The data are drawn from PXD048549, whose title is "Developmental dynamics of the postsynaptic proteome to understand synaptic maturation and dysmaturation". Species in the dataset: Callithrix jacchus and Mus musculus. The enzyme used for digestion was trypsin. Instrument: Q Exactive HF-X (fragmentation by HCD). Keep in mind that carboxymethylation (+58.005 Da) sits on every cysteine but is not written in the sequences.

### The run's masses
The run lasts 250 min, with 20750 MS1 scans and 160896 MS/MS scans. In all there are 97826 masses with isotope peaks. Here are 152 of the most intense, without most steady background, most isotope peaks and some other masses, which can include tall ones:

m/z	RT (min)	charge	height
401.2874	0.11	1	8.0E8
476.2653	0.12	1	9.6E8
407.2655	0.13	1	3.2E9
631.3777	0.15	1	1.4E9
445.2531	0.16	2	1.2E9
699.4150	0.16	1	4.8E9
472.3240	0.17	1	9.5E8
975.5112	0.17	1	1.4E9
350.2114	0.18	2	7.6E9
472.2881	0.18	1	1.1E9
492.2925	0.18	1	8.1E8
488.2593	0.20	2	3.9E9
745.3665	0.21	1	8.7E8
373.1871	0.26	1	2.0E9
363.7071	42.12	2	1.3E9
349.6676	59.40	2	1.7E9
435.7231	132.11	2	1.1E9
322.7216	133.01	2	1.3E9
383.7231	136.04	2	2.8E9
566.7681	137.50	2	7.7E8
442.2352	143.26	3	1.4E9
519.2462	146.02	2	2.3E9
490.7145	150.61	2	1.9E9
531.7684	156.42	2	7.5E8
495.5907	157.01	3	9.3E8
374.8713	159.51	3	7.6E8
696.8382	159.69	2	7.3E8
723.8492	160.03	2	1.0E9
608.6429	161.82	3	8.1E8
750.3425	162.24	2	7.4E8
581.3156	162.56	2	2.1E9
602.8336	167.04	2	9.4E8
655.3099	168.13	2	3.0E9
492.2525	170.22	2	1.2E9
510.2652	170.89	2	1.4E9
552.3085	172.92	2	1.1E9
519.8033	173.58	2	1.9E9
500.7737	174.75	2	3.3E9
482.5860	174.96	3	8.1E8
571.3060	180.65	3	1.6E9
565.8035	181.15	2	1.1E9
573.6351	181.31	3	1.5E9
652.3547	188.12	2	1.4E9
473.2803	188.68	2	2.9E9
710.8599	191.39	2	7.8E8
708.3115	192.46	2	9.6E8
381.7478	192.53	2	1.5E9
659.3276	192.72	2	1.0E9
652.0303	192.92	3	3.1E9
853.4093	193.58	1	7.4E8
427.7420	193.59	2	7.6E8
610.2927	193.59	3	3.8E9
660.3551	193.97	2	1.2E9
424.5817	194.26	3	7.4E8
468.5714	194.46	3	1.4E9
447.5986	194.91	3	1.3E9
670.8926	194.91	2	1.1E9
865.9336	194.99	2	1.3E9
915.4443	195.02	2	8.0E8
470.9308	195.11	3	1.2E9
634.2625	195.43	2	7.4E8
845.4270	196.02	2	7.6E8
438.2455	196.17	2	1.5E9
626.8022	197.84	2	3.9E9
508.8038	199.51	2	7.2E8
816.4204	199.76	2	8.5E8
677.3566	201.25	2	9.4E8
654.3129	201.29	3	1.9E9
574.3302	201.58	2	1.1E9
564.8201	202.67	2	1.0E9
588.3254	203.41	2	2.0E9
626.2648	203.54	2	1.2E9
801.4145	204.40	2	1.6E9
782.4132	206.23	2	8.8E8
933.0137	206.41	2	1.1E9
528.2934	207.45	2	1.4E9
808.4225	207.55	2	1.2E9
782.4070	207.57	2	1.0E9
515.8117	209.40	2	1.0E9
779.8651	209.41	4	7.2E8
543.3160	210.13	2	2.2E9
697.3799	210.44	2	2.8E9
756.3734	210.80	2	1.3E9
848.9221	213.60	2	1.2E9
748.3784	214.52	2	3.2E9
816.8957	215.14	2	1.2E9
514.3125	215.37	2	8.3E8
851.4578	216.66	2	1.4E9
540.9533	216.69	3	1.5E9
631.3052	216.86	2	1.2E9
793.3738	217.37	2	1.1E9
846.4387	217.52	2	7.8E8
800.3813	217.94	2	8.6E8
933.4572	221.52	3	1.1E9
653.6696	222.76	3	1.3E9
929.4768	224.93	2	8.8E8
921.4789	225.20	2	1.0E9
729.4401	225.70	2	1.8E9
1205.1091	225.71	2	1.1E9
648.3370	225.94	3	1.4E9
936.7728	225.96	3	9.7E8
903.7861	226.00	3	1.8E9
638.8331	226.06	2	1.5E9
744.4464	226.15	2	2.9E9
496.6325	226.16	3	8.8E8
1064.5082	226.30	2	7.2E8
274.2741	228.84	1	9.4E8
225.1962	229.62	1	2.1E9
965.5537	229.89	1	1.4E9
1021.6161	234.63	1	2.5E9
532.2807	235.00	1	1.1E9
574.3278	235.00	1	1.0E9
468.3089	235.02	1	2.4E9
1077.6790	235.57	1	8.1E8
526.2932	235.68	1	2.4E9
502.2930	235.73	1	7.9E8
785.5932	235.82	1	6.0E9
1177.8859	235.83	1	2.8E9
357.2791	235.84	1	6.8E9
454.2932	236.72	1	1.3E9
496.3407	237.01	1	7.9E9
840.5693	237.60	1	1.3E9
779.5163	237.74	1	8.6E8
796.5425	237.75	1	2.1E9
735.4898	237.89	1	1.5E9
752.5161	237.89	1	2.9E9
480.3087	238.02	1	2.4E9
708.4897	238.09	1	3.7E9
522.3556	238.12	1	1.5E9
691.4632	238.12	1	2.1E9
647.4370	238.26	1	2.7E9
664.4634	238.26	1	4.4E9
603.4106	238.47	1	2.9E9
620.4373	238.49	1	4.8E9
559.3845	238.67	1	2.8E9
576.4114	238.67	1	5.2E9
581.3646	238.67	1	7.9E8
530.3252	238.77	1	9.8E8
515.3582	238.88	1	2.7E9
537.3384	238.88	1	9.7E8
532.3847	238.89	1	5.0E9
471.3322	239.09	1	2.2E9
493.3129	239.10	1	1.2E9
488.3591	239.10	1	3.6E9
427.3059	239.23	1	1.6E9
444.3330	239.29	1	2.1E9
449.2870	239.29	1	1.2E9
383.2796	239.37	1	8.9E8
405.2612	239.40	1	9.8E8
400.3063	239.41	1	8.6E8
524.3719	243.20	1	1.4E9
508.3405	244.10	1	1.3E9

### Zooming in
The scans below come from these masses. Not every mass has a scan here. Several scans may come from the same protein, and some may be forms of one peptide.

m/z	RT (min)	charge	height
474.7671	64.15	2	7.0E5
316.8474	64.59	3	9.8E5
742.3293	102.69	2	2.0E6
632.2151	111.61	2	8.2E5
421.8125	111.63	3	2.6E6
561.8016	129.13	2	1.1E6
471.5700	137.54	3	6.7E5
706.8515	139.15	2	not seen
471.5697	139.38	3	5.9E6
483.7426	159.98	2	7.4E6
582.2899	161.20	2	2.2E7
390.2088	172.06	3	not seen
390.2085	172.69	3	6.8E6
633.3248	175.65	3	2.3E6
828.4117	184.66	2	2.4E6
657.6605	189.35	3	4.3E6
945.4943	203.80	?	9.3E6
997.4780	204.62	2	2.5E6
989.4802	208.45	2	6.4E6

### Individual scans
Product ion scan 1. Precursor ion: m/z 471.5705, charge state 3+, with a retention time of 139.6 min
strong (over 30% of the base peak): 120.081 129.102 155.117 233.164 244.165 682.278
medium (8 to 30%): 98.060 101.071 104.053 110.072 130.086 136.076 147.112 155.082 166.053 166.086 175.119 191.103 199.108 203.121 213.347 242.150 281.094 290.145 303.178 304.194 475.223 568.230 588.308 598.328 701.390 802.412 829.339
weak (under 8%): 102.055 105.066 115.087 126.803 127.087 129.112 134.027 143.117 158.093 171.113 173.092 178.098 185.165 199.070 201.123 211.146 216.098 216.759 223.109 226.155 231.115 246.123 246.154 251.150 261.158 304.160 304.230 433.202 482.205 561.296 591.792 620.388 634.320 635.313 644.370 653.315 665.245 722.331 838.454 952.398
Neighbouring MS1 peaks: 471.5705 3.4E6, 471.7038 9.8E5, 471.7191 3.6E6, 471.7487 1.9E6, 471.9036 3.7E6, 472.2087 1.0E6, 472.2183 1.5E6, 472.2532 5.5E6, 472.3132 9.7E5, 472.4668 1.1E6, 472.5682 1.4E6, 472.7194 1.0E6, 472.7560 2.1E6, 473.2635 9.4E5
Assigned peaks:
- 175.119: y1
- 303.178: y3
- 475.223: y5
- 588.308: y6
- 701.390: y7
- 838.454: y8
- 591.792: y11++
- 231.115: b2
- 158.093: y1-NH3
- 203.121: a2
- 101.071: imm(Q)
- 102.055: imm(E)
- 104.053: imm(M)
- 110.072: imm(H)
- 129.112: imm(R)
Likeliest peptide: VMSQEHLLGDAGR, probability 99%

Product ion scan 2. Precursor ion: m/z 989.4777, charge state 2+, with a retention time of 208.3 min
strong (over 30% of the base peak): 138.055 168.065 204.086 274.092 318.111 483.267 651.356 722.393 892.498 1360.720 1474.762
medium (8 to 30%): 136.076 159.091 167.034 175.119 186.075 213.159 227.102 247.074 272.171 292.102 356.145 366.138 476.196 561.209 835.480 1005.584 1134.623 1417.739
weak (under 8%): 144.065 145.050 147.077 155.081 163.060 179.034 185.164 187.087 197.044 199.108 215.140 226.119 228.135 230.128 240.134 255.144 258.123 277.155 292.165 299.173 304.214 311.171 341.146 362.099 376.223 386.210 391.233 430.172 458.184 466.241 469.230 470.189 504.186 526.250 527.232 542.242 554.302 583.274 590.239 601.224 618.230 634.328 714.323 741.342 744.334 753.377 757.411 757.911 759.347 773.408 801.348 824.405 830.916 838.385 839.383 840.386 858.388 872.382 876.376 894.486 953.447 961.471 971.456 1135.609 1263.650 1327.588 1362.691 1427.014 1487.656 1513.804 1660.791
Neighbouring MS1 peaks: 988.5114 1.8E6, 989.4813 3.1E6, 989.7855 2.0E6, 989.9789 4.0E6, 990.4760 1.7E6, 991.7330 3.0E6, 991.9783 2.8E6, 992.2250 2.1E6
Assigned peaks:
- 175.119: y1
- 272.171: y2
- 386.210: y3
- 483.267: y4
- 554.302: y5
- 651.356: y6
- 722.393: y7
- 835.480: y8
- 892.498: y9
- 1005.584: y10
- 1134.623: y11
- 1360.720: y13
- 1417.739: y14
- 1474.762: y15
- 830.916: y16++
- 247.074: b2
- 318.111: b3
- 504.186: b4
- 561.209: b5
- 618.230: b6
- 1327.588: b13
- 255.144: y2-NH3
- 466.241: y4-NH3
- 634.328: y6-NH3
- 476.196: a4
- 590.239: a6
- 155.081: GP internal
- 199.108: PE-CO internal
- 227.102: PE internal
- 230.128: AW-CO internal
- 240.134: APA internal
- 258.123: AW internal
- 341.146: GGPE internal
- 356.145: PEE internal
- 430.172: DAWG internal
- 469.230: PEEL internal
- 526.250: PEELG internal
- 159.091: imm(W)
Likeliest peptide: MDAWGGPEELGLAPAPNPR, probability 99%

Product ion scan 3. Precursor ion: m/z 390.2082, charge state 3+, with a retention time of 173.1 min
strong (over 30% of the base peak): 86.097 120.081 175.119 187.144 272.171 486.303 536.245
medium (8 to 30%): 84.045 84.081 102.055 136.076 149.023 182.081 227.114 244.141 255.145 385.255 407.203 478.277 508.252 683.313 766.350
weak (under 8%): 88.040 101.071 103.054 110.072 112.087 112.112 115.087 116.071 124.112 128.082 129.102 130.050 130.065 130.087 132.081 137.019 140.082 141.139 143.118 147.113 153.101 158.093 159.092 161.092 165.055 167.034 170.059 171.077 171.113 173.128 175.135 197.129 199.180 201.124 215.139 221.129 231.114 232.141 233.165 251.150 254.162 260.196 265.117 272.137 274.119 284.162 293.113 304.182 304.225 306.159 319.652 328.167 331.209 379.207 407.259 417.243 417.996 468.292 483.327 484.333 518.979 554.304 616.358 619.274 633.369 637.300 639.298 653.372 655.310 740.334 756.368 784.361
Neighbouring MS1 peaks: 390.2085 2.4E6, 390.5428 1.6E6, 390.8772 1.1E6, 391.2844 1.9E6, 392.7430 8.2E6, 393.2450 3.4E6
Assigned peaks:
- 175.119: y1
- 272.171: y2
- 385.255: y3
- 486.303: y4
- 633.369: y5
- 244.141: b2
- 407.203: b3
- 536.245: b4
- 683.313: b5
- 784.361: b6
- 158.093: y1-NH3
- 254.162: y2-H2O
- 255.145: y2-NH3
- 468.292: y4-H2O
- 227.114: b2-NH3
- 766.350: b6-H2O
- 379.207: a3
- 508.252: a4
- 756.368: a6
- 187.144: TL-CO internal
- 197.129: TL-H2O internal
- 215.139: TL internal
- 265.117: YE-CO internal
- 293.113: YE internal
- 84.045: imm(E-H2O)
- 86.097: imm(L/I)
- 102.055: imm(E)
- 112.087: imm(R-NH3)
- 120.081: imm(F)
- 136.076: imm(Y)
Likeliest peptide: SRYEFTLPR, probability 99%

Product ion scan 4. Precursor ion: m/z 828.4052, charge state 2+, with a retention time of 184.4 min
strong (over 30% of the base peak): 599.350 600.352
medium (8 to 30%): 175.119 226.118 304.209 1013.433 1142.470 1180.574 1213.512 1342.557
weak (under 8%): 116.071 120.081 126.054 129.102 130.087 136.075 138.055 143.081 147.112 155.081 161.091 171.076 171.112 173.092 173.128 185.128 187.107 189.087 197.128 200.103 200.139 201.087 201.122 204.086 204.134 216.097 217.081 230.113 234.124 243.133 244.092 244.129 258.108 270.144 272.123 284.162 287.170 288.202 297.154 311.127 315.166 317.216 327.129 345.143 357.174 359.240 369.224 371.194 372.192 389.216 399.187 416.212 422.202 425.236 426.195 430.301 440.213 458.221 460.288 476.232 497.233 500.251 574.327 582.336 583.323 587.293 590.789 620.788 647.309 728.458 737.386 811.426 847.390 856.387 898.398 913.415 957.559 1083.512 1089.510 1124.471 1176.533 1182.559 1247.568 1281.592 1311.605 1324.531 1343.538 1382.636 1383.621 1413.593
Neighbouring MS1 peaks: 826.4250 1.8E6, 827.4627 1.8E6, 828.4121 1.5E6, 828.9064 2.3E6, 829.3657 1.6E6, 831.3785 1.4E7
Assigned peaks:
- 175.119: y1
- 369.224: y3
- 587.293: y5
- 856.387: y8
- 913.415: y9
- 1083.512: y11
- 1180.574: y12
- 590.789: y12++
- 476.232: b5
- 244.092: b3-H2O
- 357.174: b4-H2O
- 458.221: b5-H2O
Likeliest peptide: SSSLTPGIGGPDSMPPR, probability 90%
Likely interfering peptide: GSVAEAEDCYNTALR, 2+, precursor 828.86. Ions: b3 244.129, y2 288.202, b4 315.166, y3 359.240, y4 460.288, y5 574.327, y6 737.386, y7 898.398, y8 1013.433, y9 1142.470, y10 1213.512, y11 1342.557, y12 1413.593

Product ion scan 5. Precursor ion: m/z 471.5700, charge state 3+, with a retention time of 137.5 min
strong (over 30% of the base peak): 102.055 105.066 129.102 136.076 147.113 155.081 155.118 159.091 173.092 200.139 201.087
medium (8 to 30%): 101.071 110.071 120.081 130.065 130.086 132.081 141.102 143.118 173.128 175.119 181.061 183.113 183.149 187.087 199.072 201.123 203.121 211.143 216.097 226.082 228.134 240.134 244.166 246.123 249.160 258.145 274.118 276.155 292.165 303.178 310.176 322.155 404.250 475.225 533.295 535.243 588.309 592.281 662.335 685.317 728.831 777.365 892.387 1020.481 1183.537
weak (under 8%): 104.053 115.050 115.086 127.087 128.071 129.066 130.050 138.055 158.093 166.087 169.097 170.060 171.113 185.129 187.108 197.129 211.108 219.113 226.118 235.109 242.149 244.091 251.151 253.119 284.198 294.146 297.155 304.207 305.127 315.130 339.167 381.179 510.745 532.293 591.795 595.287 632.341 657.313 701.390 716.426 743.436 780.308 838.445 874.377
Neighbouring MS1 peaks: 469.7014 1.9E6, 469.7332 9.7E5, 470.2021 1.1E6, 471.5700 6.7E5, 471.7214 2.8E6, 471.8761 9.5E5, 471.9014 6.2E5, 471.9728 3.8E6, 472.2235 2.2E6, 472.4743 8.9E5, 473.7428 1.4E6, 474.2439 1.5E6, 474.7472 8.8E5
Same precursor as scan 1, but 2 min earlier. The peaks in common include that scan's y1, y3, y5, y6, y7, y8 and y11++.
Assigned peaks:
- 175.119: y1
- 303.178: y3
- 475.225: y5
- 588.309: y6
- 701.390: y7
- 838.445: y8
- 591.795: y11++
- 657.313: y12++
- 158.093: y1-NH3
- 203.121: a2
- 101.071: imm(Q)
- 102.055: imm(E)
- 104.053: imm(M)
- 110.071: imm(H)
Likeliest peptide: VMSQEHLLGDAGR, probability 90%

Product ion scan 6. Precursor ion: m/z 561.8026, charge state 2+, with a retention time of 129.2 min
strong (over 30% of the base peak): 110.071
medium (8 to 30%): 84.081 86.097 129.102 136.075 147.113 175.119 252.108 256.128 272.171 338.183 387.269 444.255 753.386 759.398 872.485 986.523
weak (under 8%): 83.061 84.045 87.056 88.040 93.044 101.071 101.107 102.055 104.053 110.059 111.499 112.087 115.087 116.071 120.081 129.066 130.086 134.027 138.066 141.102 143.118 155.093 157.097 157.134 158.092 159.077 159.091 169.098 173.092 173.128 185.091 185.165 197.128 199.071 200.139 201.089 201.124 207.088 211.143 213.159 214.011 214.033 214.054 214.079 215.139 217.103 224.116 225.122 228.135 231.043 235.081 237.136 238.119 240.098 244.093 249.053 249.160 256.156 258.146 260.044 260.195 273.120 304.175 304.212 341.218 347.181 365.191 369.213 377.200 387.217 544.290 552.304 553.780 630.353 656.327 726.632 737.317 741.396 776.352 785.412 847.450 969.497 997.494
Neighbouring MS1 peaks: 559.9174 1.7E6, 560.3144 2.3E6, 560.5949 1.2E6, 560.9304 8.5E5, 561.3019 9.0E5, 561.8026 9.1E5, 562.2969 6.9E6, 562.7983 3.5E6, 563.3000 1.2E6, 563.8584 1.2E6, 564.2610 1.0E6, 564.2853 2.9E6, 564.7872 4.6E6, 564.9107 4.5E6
Assigned peaks:
- 175.119: y1
- 444.255: y4
- 656.327: y6
- 753.386: y7
- 377.200: y7++
- 185.091: b2
- 256.128: b3
- 369.213: b4
- 158.092: y1-NH3
- 238.119: b3-H2O
- 157.097: a2
- 228.135: a3
- 341.218: a4
- 86.097: imm(L/I)
- 88.040: imm(D)
- 112.087: imm(R-NH3)
Likeliest peptide: SPALPPDPTAR selected as M+1, probability 99%

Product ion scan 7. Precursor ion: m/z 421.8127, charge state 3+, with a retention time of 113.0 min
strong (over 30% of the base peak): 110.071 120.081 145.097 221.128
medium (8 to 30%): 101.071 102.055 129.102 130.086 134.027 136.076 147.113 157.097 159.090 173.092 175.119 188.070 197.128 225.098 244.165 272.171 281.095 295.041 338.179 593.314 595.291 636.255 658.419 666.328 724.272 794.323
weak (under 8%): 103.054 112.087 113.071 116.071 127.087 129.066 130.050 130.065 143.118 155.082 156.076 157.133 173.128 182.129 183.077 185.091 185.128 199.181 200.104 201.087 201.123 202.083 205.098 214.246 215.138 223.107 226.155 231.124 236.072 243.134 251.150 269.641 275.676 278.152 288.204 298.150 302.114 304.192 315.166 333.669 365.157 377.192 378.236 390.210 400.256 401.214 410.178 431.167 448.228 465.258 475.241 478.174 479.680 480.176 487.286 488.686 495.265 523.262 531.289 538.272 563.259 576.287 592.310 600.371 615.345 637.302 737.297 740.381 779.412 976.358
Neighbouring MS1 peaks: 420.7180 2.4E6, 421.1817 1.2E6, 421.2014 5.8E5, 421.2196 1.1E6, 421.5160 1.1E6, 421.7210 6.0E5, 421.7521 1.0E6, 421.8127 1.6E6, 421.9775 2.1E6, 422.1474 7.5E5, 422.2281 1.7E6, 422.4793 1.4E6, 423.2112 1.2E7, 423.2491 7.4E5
Assigned peaks:
- 175.119: y1
- 338.179: y2
- 475.241: y3
- 636.255: y4
- 737.297: y5
- 794.323: y6
- 478.174: y7++
- 281.095: a2
- 110.071: imm(H)
- 112.087: imm(R-NH3)
- 120.081: imm(F)
- 136.076: imm(Y)
Likeliest peptide: FCCGTCHYR, probability 99%
Likely interfering peptide: KHQALQAEIAGHEPR, 4+, precursor 421.98. Ions: y2 272.171, y3 401.214, b4 465.258, y4 538.272, y5 595.291, y6 666.328, y7 779.412

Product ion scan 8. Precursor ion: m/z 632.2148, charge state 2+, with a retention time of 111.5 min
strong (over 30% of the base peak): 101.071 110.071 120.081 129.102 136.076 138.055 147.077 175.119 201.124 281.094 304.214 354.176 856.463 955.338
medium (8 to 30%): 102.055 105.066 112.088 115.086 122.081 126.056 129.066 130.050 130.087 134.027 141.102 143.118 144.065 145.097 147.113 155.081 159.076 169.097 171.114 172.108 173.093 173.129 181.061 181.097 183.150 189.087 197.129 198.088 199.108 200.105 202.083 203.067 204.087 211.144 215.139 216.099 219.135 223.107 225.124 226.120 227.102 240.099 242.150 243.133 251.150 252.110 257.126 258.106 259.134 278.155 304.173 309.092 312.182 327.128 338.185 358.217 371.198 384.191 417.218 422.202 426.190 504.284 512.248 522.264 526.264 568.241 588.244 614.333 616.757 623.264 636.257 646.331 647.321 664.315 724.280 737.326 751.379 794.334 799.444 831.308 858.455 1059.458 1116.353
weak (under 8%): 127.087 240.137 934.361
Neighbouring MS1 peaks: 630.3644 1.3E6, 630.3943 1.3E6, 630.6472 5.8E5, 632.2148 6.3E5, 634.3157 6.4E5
The same neutral mass as scan 7, at another charge. The peaks in common include that scan's y1, y2, y4 and y6.
Assigned peaks:
- 175.119: y1
- 338.185: y2
- 636.257: y4
- 794.334: y6
- 955.338: y7
- 1116.353: y8
- 309.092: b2
- 281.094: a2
- 110.071: imm(H)
- 112.088: imm(R-NH3)
- 120.081: imm(F)
- 136.076: imm(Y)
Likeliest peptide: FCCGTCHYR, probability 99%

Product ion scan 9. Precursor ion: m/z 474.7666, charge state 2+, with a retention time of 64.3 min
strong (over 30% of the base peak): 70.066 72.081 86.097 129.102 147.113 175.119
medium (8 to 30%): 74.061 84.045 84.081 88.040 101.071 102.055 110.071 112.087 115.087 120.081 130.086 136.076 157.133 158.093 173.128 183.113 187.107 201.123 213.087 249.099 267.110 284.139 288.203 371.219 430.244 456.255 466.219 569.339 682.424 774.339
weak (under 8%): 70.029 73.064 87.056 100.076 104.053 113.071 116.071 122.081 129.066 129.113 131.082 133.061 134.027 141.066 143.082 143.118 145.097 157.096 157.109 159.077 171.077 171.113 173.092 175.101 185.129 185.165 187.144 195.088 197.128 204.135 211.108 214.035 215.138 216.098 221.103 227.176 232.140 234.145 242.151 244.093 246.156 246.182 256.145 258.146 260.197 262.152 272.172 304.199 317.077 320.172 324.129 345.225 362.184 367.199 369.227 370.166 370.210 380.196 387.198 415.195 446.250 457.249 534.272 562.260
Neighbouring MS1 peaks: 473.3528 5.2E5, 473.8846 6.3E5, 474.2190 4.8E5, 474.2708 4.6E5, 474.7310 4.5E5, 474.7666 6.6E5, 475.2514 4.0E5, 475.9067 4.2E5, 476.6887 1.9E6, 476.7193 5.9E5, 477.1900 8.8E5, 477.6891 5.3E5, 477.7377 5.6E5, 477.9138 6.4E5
Assigned peaks:
- 175.119: y1
- 272.172: y2
- 369.227: y3
- 456.255: y4
- 569.339: y5
- 682.424: y6
- 267.110: b2
- 380.196: b3
- 157.109: y1-H2O
- 158.093: y1-NH3
- 249.099: b2-H2O
- 362.184: b3-H2O
- 102.055: a1
- 70.066: imm(P)
- 84.045: imm(E-H2O)
- 86.097: imm(L/I)
- 110.071: imm(H)
- 112.087: imm(R-NH3)
- 129.113: imm(R)
Likeliest peptide: EHLLSPPR, probability 99%

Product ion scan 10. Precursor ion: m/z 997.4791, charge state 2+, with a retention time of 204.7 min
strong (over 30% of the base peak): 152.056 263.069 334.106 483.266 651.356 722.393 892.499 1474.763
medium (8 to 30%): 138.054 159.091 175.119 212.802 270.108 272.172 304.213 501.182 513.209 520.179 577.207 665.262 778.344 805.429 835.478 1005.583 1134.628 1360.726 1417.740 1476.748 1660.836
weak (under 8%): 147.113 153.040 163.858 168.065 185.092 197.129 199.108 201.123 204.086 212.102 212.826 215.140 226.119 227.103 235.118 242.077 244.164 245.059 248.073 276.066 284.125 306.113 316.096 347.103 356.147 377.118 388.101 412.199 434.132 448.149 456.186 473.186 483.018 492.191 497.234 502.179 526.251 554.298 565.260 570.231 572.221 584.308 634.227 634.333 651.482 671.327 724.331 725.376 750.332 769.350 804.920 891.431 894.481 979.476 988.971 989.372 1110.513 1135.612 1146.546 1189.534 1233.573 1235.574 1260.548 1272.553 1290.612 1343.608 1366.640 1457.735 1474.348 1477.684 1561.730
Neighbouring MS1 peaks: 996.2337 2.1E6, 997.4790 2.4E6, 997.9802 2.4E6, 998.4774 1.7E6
Relative to scan 2, the neutral mass is about 16.00 Da heavier. Recurring here: scan 2's y7, y8, y9, y10, y11, y13, y14 and y15. Moved by the same mass: that scan's b2 to 263.069, b3 to 334.106, b4 to 520.179, b5 to 577.207, b6 to 634.227.
Assigned peaks:
- 175.119: y1
- 272.172: y2
- 483.266: y4
- 554.298: y5
- 651.356: y6
- 722.393: y7
- 835.478: y8
- 892.499: y9
- 1005.583: y10
- 1134.628: y11
- 1360.726: y13
- 1417.740: y14
- 1474.763: y15
- 1660.836: y16
- 263.069: b2
- 334.106: b3
- 520.179: b4
- 577.207: b5
- 634.227: b6
- 989.372: b9
- 1272.553: b12
- 634.333: y6-NH3
- 1457.735: y15-NH3
- 245.059: b2-H2O
- 270.108: b3-CH4SO
- 316.096: b3-H2O
- 456.186: b4-CH4SO
- 502.179: b4-H2O
- 513.209: b5-CH4SO
- 570.231: b6-CH4SO
- 306.113: a3
- 492.191: a4
- 988.971: p-NH3++
- 199.108: PE-CO internal
- 212.102: PN internal
- 227.103: PE internal
- 284.125: GPE internal
- 356.147: PEE internal
- 526.251: PEELG internal
- 159.091: imm(W)
Likeliest peptide: M[Oxidation]DAWGGPEELGLAPAPNPR, probability 99%

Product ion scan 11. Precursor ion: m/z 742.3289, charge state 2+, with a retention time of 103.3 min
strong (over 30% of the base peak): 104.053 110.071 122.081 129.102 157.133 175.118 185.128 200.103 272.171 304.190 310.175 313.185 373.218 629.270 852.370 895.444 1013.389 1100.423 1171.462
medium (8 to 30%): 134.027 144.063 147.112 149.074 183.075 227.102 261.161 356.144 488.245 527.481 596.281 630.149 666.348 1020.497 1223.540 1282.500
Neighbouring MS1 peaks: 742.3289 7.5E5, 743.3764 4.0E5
Assigned peaks:
- 175.118: y1
- 272.171: y2
- 373.218: y3
- 488.245: y4
- 852.370: y7
- 1013.389: y8
- 1100.423: y9
- 1171.462: y10
- 185.128: b2
- 313.185: b3
- 1282.500: y11-NH3
- 157.133: a2
- 200.103: AQ internal
Likeliest peptide: LAQASCSNYDTPR, probability 99%

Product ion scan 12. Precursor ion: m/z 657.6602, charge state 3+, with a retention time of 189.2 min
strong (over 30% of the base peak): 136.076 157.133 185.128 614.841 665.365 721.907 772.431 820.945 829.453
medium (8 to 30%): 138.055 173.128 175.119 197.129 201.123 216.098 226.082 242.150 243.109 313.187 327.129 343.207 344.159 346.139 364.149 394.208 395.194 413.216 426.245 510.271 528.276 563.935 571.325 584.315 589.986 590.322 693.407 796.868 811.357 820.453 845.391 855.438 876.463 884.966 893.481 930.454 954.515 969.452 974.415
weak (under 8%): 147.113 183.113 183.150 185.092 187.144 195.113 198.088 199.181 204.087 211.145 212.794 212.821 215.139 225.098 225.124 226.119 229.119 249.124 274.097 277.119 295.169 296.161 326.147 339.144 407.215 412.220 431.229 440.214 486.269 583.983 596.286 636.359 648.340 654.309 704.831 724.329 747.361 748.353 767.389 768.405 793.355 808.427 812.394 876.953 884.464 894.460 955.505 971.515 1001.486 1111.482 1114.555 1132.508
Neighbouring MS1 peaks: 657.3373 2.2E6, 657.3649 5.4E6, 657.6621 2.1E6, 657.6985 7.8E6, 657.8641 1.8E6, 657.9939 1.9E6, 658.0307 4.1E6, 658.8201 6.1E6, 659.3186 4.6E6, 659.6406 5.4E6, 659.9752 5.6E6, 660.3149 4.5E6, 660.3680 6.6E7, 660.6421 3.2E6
Assigned peaks:
- 175.119: y1
- 724.329: y6
- 811.357: y7
- 974.415: y8
- 1111.482: y9
- 704.831: y12++
- 748.353: y13++
- 796.868: y14++
- 845.391: y15++
- 563.935: y15+++
- 596.286: y16+++
- 185.128: b2
- 793.355: y7-H2O
- 157.133: a2
- 136.076: imm(Y)
Likeliest peptide: ALPPPSPSLHYSTLSCSR, probability 99%

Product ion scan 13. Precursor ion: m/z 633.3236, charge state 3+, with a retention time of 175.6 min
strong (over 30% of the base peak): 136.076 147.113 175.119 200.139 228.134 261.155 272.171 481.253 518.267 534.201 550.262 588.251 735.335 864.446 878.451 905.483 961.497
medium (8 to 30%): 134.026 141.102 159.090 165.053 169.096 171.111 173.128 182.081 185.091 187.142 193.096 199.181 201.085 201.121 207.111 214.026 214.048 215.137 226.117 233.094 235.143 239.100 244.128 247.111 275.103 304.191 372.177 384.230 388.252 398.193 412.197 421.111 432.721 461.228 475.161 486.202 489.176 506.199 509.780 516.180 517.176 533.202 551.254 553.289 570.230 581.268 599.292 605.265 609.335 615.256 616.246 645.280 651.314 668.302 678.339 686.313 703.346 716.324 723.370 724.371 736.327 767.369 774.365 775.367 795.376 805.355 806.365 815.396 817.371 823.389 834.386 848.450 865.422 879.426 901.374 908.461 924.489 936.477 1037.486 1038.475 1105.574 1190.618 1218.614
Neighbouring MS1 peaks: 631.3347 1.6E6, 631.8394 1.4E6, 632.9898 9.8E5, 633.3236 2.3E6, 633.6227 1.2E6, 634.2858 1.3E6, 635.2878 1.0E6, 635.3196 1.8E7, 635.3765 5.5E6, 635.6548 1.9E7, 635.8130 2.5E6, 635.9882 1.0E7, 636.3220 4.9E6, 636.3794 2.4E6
Assigned peaks:
- 147.113: y1
- 388.252: y4
- 864.446: y8
- 432.721: y8++
- 961.497: y9
- 481.253: y9++
- 905.483: y16++
- 486.202: b4
- 599.292: b5
- 686.313: b6
- 823.389: b7
- 412.197: b7++
- 936.477: b8
- 668.302: b6-H2O
- 806.365: b7-NH3
- 207.111: a2
- 136.076: imm(Y)
Likeliest peptide: SFHNLSHLPPSYEAAVK selected as M+1, probability 99%

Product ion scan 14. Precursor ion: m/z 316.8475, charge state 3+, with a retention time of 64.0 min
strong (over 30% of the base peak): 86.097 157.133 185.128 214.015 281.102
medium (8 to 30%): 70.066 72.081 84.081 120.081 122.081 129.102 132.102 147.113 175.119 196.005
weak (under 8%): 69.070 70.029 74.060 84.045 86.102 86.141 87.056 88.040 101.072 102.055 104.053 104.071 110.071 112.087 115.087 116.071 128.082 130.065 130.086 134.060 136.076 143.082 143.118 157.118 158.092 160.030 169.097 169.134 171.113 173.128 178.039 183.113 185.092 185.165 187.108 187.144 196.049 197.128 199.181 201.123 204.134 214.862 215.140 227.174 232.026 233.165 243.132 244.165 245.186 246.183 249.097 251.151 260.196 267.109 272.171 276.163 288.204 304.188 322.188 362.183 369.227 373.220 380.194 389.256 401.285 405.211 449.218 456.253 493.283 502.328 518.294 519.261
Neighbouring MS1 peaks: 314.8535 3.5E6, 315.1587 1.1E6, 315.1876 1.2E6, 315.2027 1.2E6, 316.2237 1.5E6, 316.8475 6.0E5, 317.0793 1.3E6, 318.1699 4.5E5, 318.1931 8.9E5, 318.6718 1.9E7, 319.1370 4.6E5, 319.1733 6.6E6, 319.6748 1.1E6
Same neutral mass as scan 9, in a different charge state and at about the same time. Recurring here: that scan's b2, b3, y1, y2, y3 and y4.
Assigned peaks:
- 175.119: y1
- 272.171: y2
- 369.227: y3
- 456.253: y4
- 267.109: b2
- 134.060: b2++
- 380.194: b3
- 493.283: b4
- 158.092: y1-NH3
- 249.097: b2-H2O
- 362.183: b3-H2O
- 102.055: a1
- 70.066: imm(P)
- 84.045: imm(E-H2O)
- 86.097: imm(L/I)
- 110.071: imm(H)
- 112.087: imm(R-NH3)
Likeliest peptide: EHLLSPPR, probability 95%

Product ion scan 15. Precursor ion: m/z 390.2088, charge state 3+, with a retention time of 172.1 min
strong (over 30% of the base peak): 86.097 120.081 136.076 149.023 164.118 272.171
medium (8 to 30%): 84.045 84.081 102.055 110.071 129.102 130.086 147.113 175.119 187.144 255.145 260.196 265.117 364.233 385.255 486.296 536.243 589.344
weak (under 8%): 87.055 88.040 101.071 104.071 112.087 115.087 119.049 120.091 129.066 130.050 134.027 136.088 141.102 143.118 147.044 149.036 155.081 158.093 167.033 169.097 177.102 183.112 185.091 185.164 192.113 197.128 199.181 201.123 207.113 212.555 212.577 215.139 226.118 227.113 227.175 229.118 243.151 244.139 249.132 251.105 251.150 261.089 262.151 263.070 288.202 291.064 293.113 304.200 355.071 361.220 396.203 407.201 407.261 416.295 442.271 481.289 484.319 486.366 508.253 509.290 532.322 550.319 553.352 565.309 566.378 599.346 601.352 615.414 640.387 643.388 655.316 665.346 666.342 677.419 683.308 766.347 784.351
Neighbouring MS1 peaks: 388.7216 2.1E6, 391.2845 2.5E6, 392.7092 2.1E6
The same precursor as scan 3. Shared peaks include scan 3's b3, b4, b5, b6, y1, y2, y3 and y4.
Assigned peaks:
- 175.119: y1
- 272.171: y2
- 385.255: y3
- 486.296: y4
- 244.139: b2
- 407.201: b3
- 536.243: b4
- 683.308: b5
- 784.351: b6
- 158.093: y1-NH3
- 255.145: y2-NH3
- 227.113: b2-NH3
- 766.347: b6-H2O
- 655.316: a5
- 187.144: TL-CO internal
- 197.128: TL-H2O internal
- 215.139: TL internal
- 265.117: YE-CO internal
- 293.113: YE internal
- 84.045: imm(E-H2O)
- 86.097: imm(L/I)
- 102.055: imm(E)
- 112.087: imm(R-NH3)
- 120.081: imm(F)
- 136.076: imm(Y)
Likeliest peptide: SRYEFTLPR, probability 99%

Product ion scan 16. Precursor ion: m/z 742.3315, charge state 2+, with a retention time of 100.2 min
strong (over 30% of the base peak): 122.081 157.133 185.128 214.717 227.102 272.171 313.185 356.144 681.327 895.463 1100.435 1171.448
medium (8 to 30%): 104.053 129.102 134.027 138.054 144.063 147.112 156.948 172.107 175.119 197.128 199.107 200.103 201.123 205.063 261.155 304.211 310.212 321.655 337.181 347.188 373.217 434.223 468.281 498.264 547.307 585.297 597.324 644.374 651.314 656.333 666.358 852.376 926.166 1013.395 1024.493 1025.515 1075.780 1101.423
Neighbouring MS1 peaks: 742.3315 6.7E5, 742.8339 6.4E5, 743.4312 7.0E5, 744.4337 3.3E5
The same precursor as scan 11, but 3 min earlier. Recurring here: scan 11's b3, y1, y2, y3, y7, y8, y9 and y10.
Assigned peaks:
- 175.119: y1
- 272.171: y2
- 373.217: y3
- 651.314: y5
- 852.376: y7
- 1013.395: y8
- 1100.435: y9
- 1171.448: y10
- 185.128: b2
- 313.185: b3
- 157.133: a2
Likeliest peptide: LAQASCSNYDTPR, probability 99%

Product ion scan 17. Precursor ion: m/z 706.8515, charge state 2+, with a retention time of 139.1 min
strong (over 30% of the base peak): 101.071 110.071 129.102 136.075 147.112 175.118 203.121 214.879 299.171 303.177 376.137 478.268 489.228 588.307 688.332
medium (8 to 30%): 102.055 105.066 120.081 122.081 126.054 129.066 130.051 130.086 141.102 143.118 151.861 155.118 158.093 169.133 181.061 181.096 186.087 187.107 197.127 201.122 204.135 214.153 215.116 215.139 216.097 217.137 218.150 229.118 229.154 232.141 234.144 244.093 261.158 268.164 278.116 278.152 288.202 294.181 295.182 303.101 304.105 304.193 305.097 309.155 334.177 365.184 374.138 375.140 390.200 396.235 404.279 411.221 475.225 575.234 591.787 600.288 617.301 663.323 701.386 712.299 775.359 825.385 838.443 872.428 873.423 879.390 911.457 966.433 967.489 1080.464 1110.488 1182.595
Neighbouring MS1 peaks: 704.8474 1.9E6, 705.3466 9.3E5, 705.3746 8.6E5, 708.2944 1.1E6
Same neutral mass as scan 5, in a different charge state, but 2 min later. Recurring here: scan 5's y1, y3, y5, y6, y7, y8 and y11++.
Assigned peaks:
- 175.118: y1
- 232.141: y2
- 303.177: y3
- 475.225: y5
- 588.307: y6
- 701.386: y7
- 838.443: y8
- 967.489: y9
- 1182.595: y11
- 591.787: y11++
- 712.299: b6
- 825.385: b7
- 158.093: y1-NH3
- 215.116: y2-NH3
- 411.221: y8-NH3++
- 203.121: a2
- 244.093: GDA internal
- 101.071: imm(Q)
- 102.055: imm(E)
- 110.071: imm(H)
Likeliest peptide: VMSQEHLLGDAGR, probability 99%

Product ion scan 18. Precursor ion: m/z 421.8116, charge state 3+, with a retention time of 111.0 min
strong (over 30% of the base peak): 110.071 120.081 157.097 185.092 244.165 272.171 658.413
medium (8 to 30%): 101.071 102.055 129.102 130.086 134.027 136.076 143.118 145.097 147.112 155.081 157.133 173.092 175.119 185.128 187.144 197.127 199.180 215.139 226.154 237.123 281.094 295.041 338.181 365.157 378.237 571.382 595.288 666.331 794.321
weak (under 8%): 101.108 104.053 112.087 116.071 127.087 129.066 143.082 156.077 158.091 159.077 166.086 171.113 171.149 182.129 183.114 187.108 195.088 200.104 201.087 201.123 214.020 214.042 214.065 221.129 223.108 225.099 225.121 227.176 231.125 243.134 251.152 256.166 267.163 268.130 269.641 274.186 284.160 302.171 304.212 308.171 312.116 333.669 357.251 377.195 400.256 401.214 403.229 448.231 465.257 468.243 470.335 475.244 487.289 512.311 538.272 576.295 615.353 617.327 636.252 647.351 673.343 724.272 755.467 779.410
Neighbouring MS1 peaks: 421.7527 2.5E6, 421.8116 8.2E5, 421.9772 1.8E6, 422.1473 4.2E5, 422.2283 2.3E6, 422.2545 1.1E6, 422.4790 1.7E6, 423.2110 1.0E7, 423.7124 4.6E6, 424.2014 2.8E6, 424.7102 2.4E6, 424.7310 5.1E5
Same neutral mass as scan 8, in a different charge state. Recurring here: that scan's y1, y2, y4 and y6.
Assigned peaks:
- 175.119: y1
- 338.181: y2
- 475.244: y3
- 636.252: y4
- 794.321: y6
- 158.091: y1-NH3
- 281.094: a2
- 110.071: imm(H)
- 112.087: imm(R-NH3)
- 120.081: imm(F)
- 136.076: imm(Y)
Likeliest peptide: FCCGTCHYR, probability 98%
Likely interfering peptide: KHQALQAEIAGHEPR, 4+, precursor 421.98. Ions: y2 272.171, y3 401.214, b4 465.257, y4 538.272, y5 595.288, y6 666.331, y7 779.410

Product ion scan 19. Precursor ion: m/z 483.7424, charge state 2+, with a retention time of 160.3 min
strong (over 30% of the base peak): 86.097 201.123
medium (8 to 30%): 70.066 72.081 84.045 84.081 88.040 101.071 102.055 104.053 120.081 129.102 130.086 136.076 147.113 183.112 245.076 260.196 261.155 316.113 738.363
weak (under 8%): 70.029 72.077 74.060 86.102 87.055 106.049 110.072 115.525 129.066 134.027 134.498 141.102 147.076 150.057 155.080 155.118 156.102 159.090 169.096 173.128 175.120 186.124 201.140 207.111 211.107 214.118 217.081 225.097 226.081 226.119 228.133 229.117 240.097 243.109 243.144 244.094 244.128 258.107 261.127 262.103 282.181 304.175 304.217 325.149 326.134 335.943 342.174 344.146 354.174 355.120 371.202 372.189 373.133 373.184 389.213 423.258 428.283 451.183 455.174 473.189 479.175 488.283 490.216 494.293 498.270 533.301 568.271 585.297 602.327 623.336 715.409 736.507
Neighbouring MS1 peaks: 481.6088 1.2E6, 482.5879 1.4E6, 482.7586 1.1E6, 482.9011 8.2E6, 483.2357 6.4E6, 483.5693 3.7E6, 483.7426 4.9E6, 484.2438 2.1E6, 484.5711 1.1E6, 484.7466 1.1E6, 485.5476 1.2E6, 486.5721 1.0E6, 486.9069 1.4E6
Assigned peaks:
- 147.113: y1
- 260.196: y2
- 423.258: y3
- 494.293: y4
- 623.336: y5
- 738.363: y6
- 229.117: b2
- 344.146: b3
- 473.189: b4
- 129.102: y1-H2O
- 130.086: y1-NH3
- 211.107: b2-H2O
- 326.134: b3-H2O
- 455.174: b4-H2O
- 88.040: a1
- 201.123: a2
- 217.081: DE-CO internal
- 245.076: DE internal
- 316.113: DEA internal
- 479.175: DEAY internal
- 84.045: imm(E-H2O)
- 84.081: imm(K-NH3)
- 86.097: imm(L/I)
- 102.055: imm(E)
- 136.076: imm(Y)
Likeliest peptide: DLDEAYLK, probability 99%

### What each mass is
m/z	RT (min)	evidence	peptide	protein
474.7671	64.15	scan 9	EHLLSPPR	SHISA7
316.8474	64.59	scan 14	EHLLSPPR	SHISA7
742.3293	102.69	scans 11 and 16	LAQASCSNYDTPR	SHISA7
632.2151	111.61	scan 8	FCCGTCHYR	SHISA7
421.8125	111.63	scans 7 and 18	FCCGTCHYR	SHISA7
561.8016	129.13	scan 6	SPALPPDPTAR selected as M+1	SHISA7
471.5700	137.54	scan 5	VMSQEHLLGDAGR	SHISA7
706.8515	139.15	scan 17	VMSQEHLLGDAGR	SHISA7
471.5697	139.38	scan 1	VMSQEHLLGDAGR	SHISA7
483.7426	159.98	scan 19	DLDEAYLK	SHISA7
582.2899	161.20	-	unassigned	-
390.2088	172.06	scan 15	SRYEFTLPR	SHISA7
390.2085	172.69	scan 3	SRYEFTLPR	SHISA7
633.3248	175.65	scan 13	SFHNLSHLPPSYEAAVK selected as M+1	SHISA7
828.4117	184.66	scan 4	SSSLTPGIGGPDSMPPR	SHISA7
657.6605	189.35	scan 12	ALPPPSPSLHYSTLSCSR	SHISA7
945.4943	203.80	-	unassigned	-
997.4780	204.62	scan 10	M[Oxidation]DAWGGPEELGLAPAPNPR	SHISA7
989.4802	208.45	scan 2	MDAWGGPEELGLAPAPNPR	SHISA7

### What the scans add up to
- Scans 1, 2, 3, 4, 5, 6, 7, 8, 9, 10, 11, 12, 13, 14, 15, 16, 17, 18 and 19: 11 peptides of Shisa family member 7 (SHISA7, A0A2R8M3B7). These scans cover residues 105-113, 123-135, 245-261, 279-313, 329-336, 363-381, 383-404 and 426-444 of its 538 residues.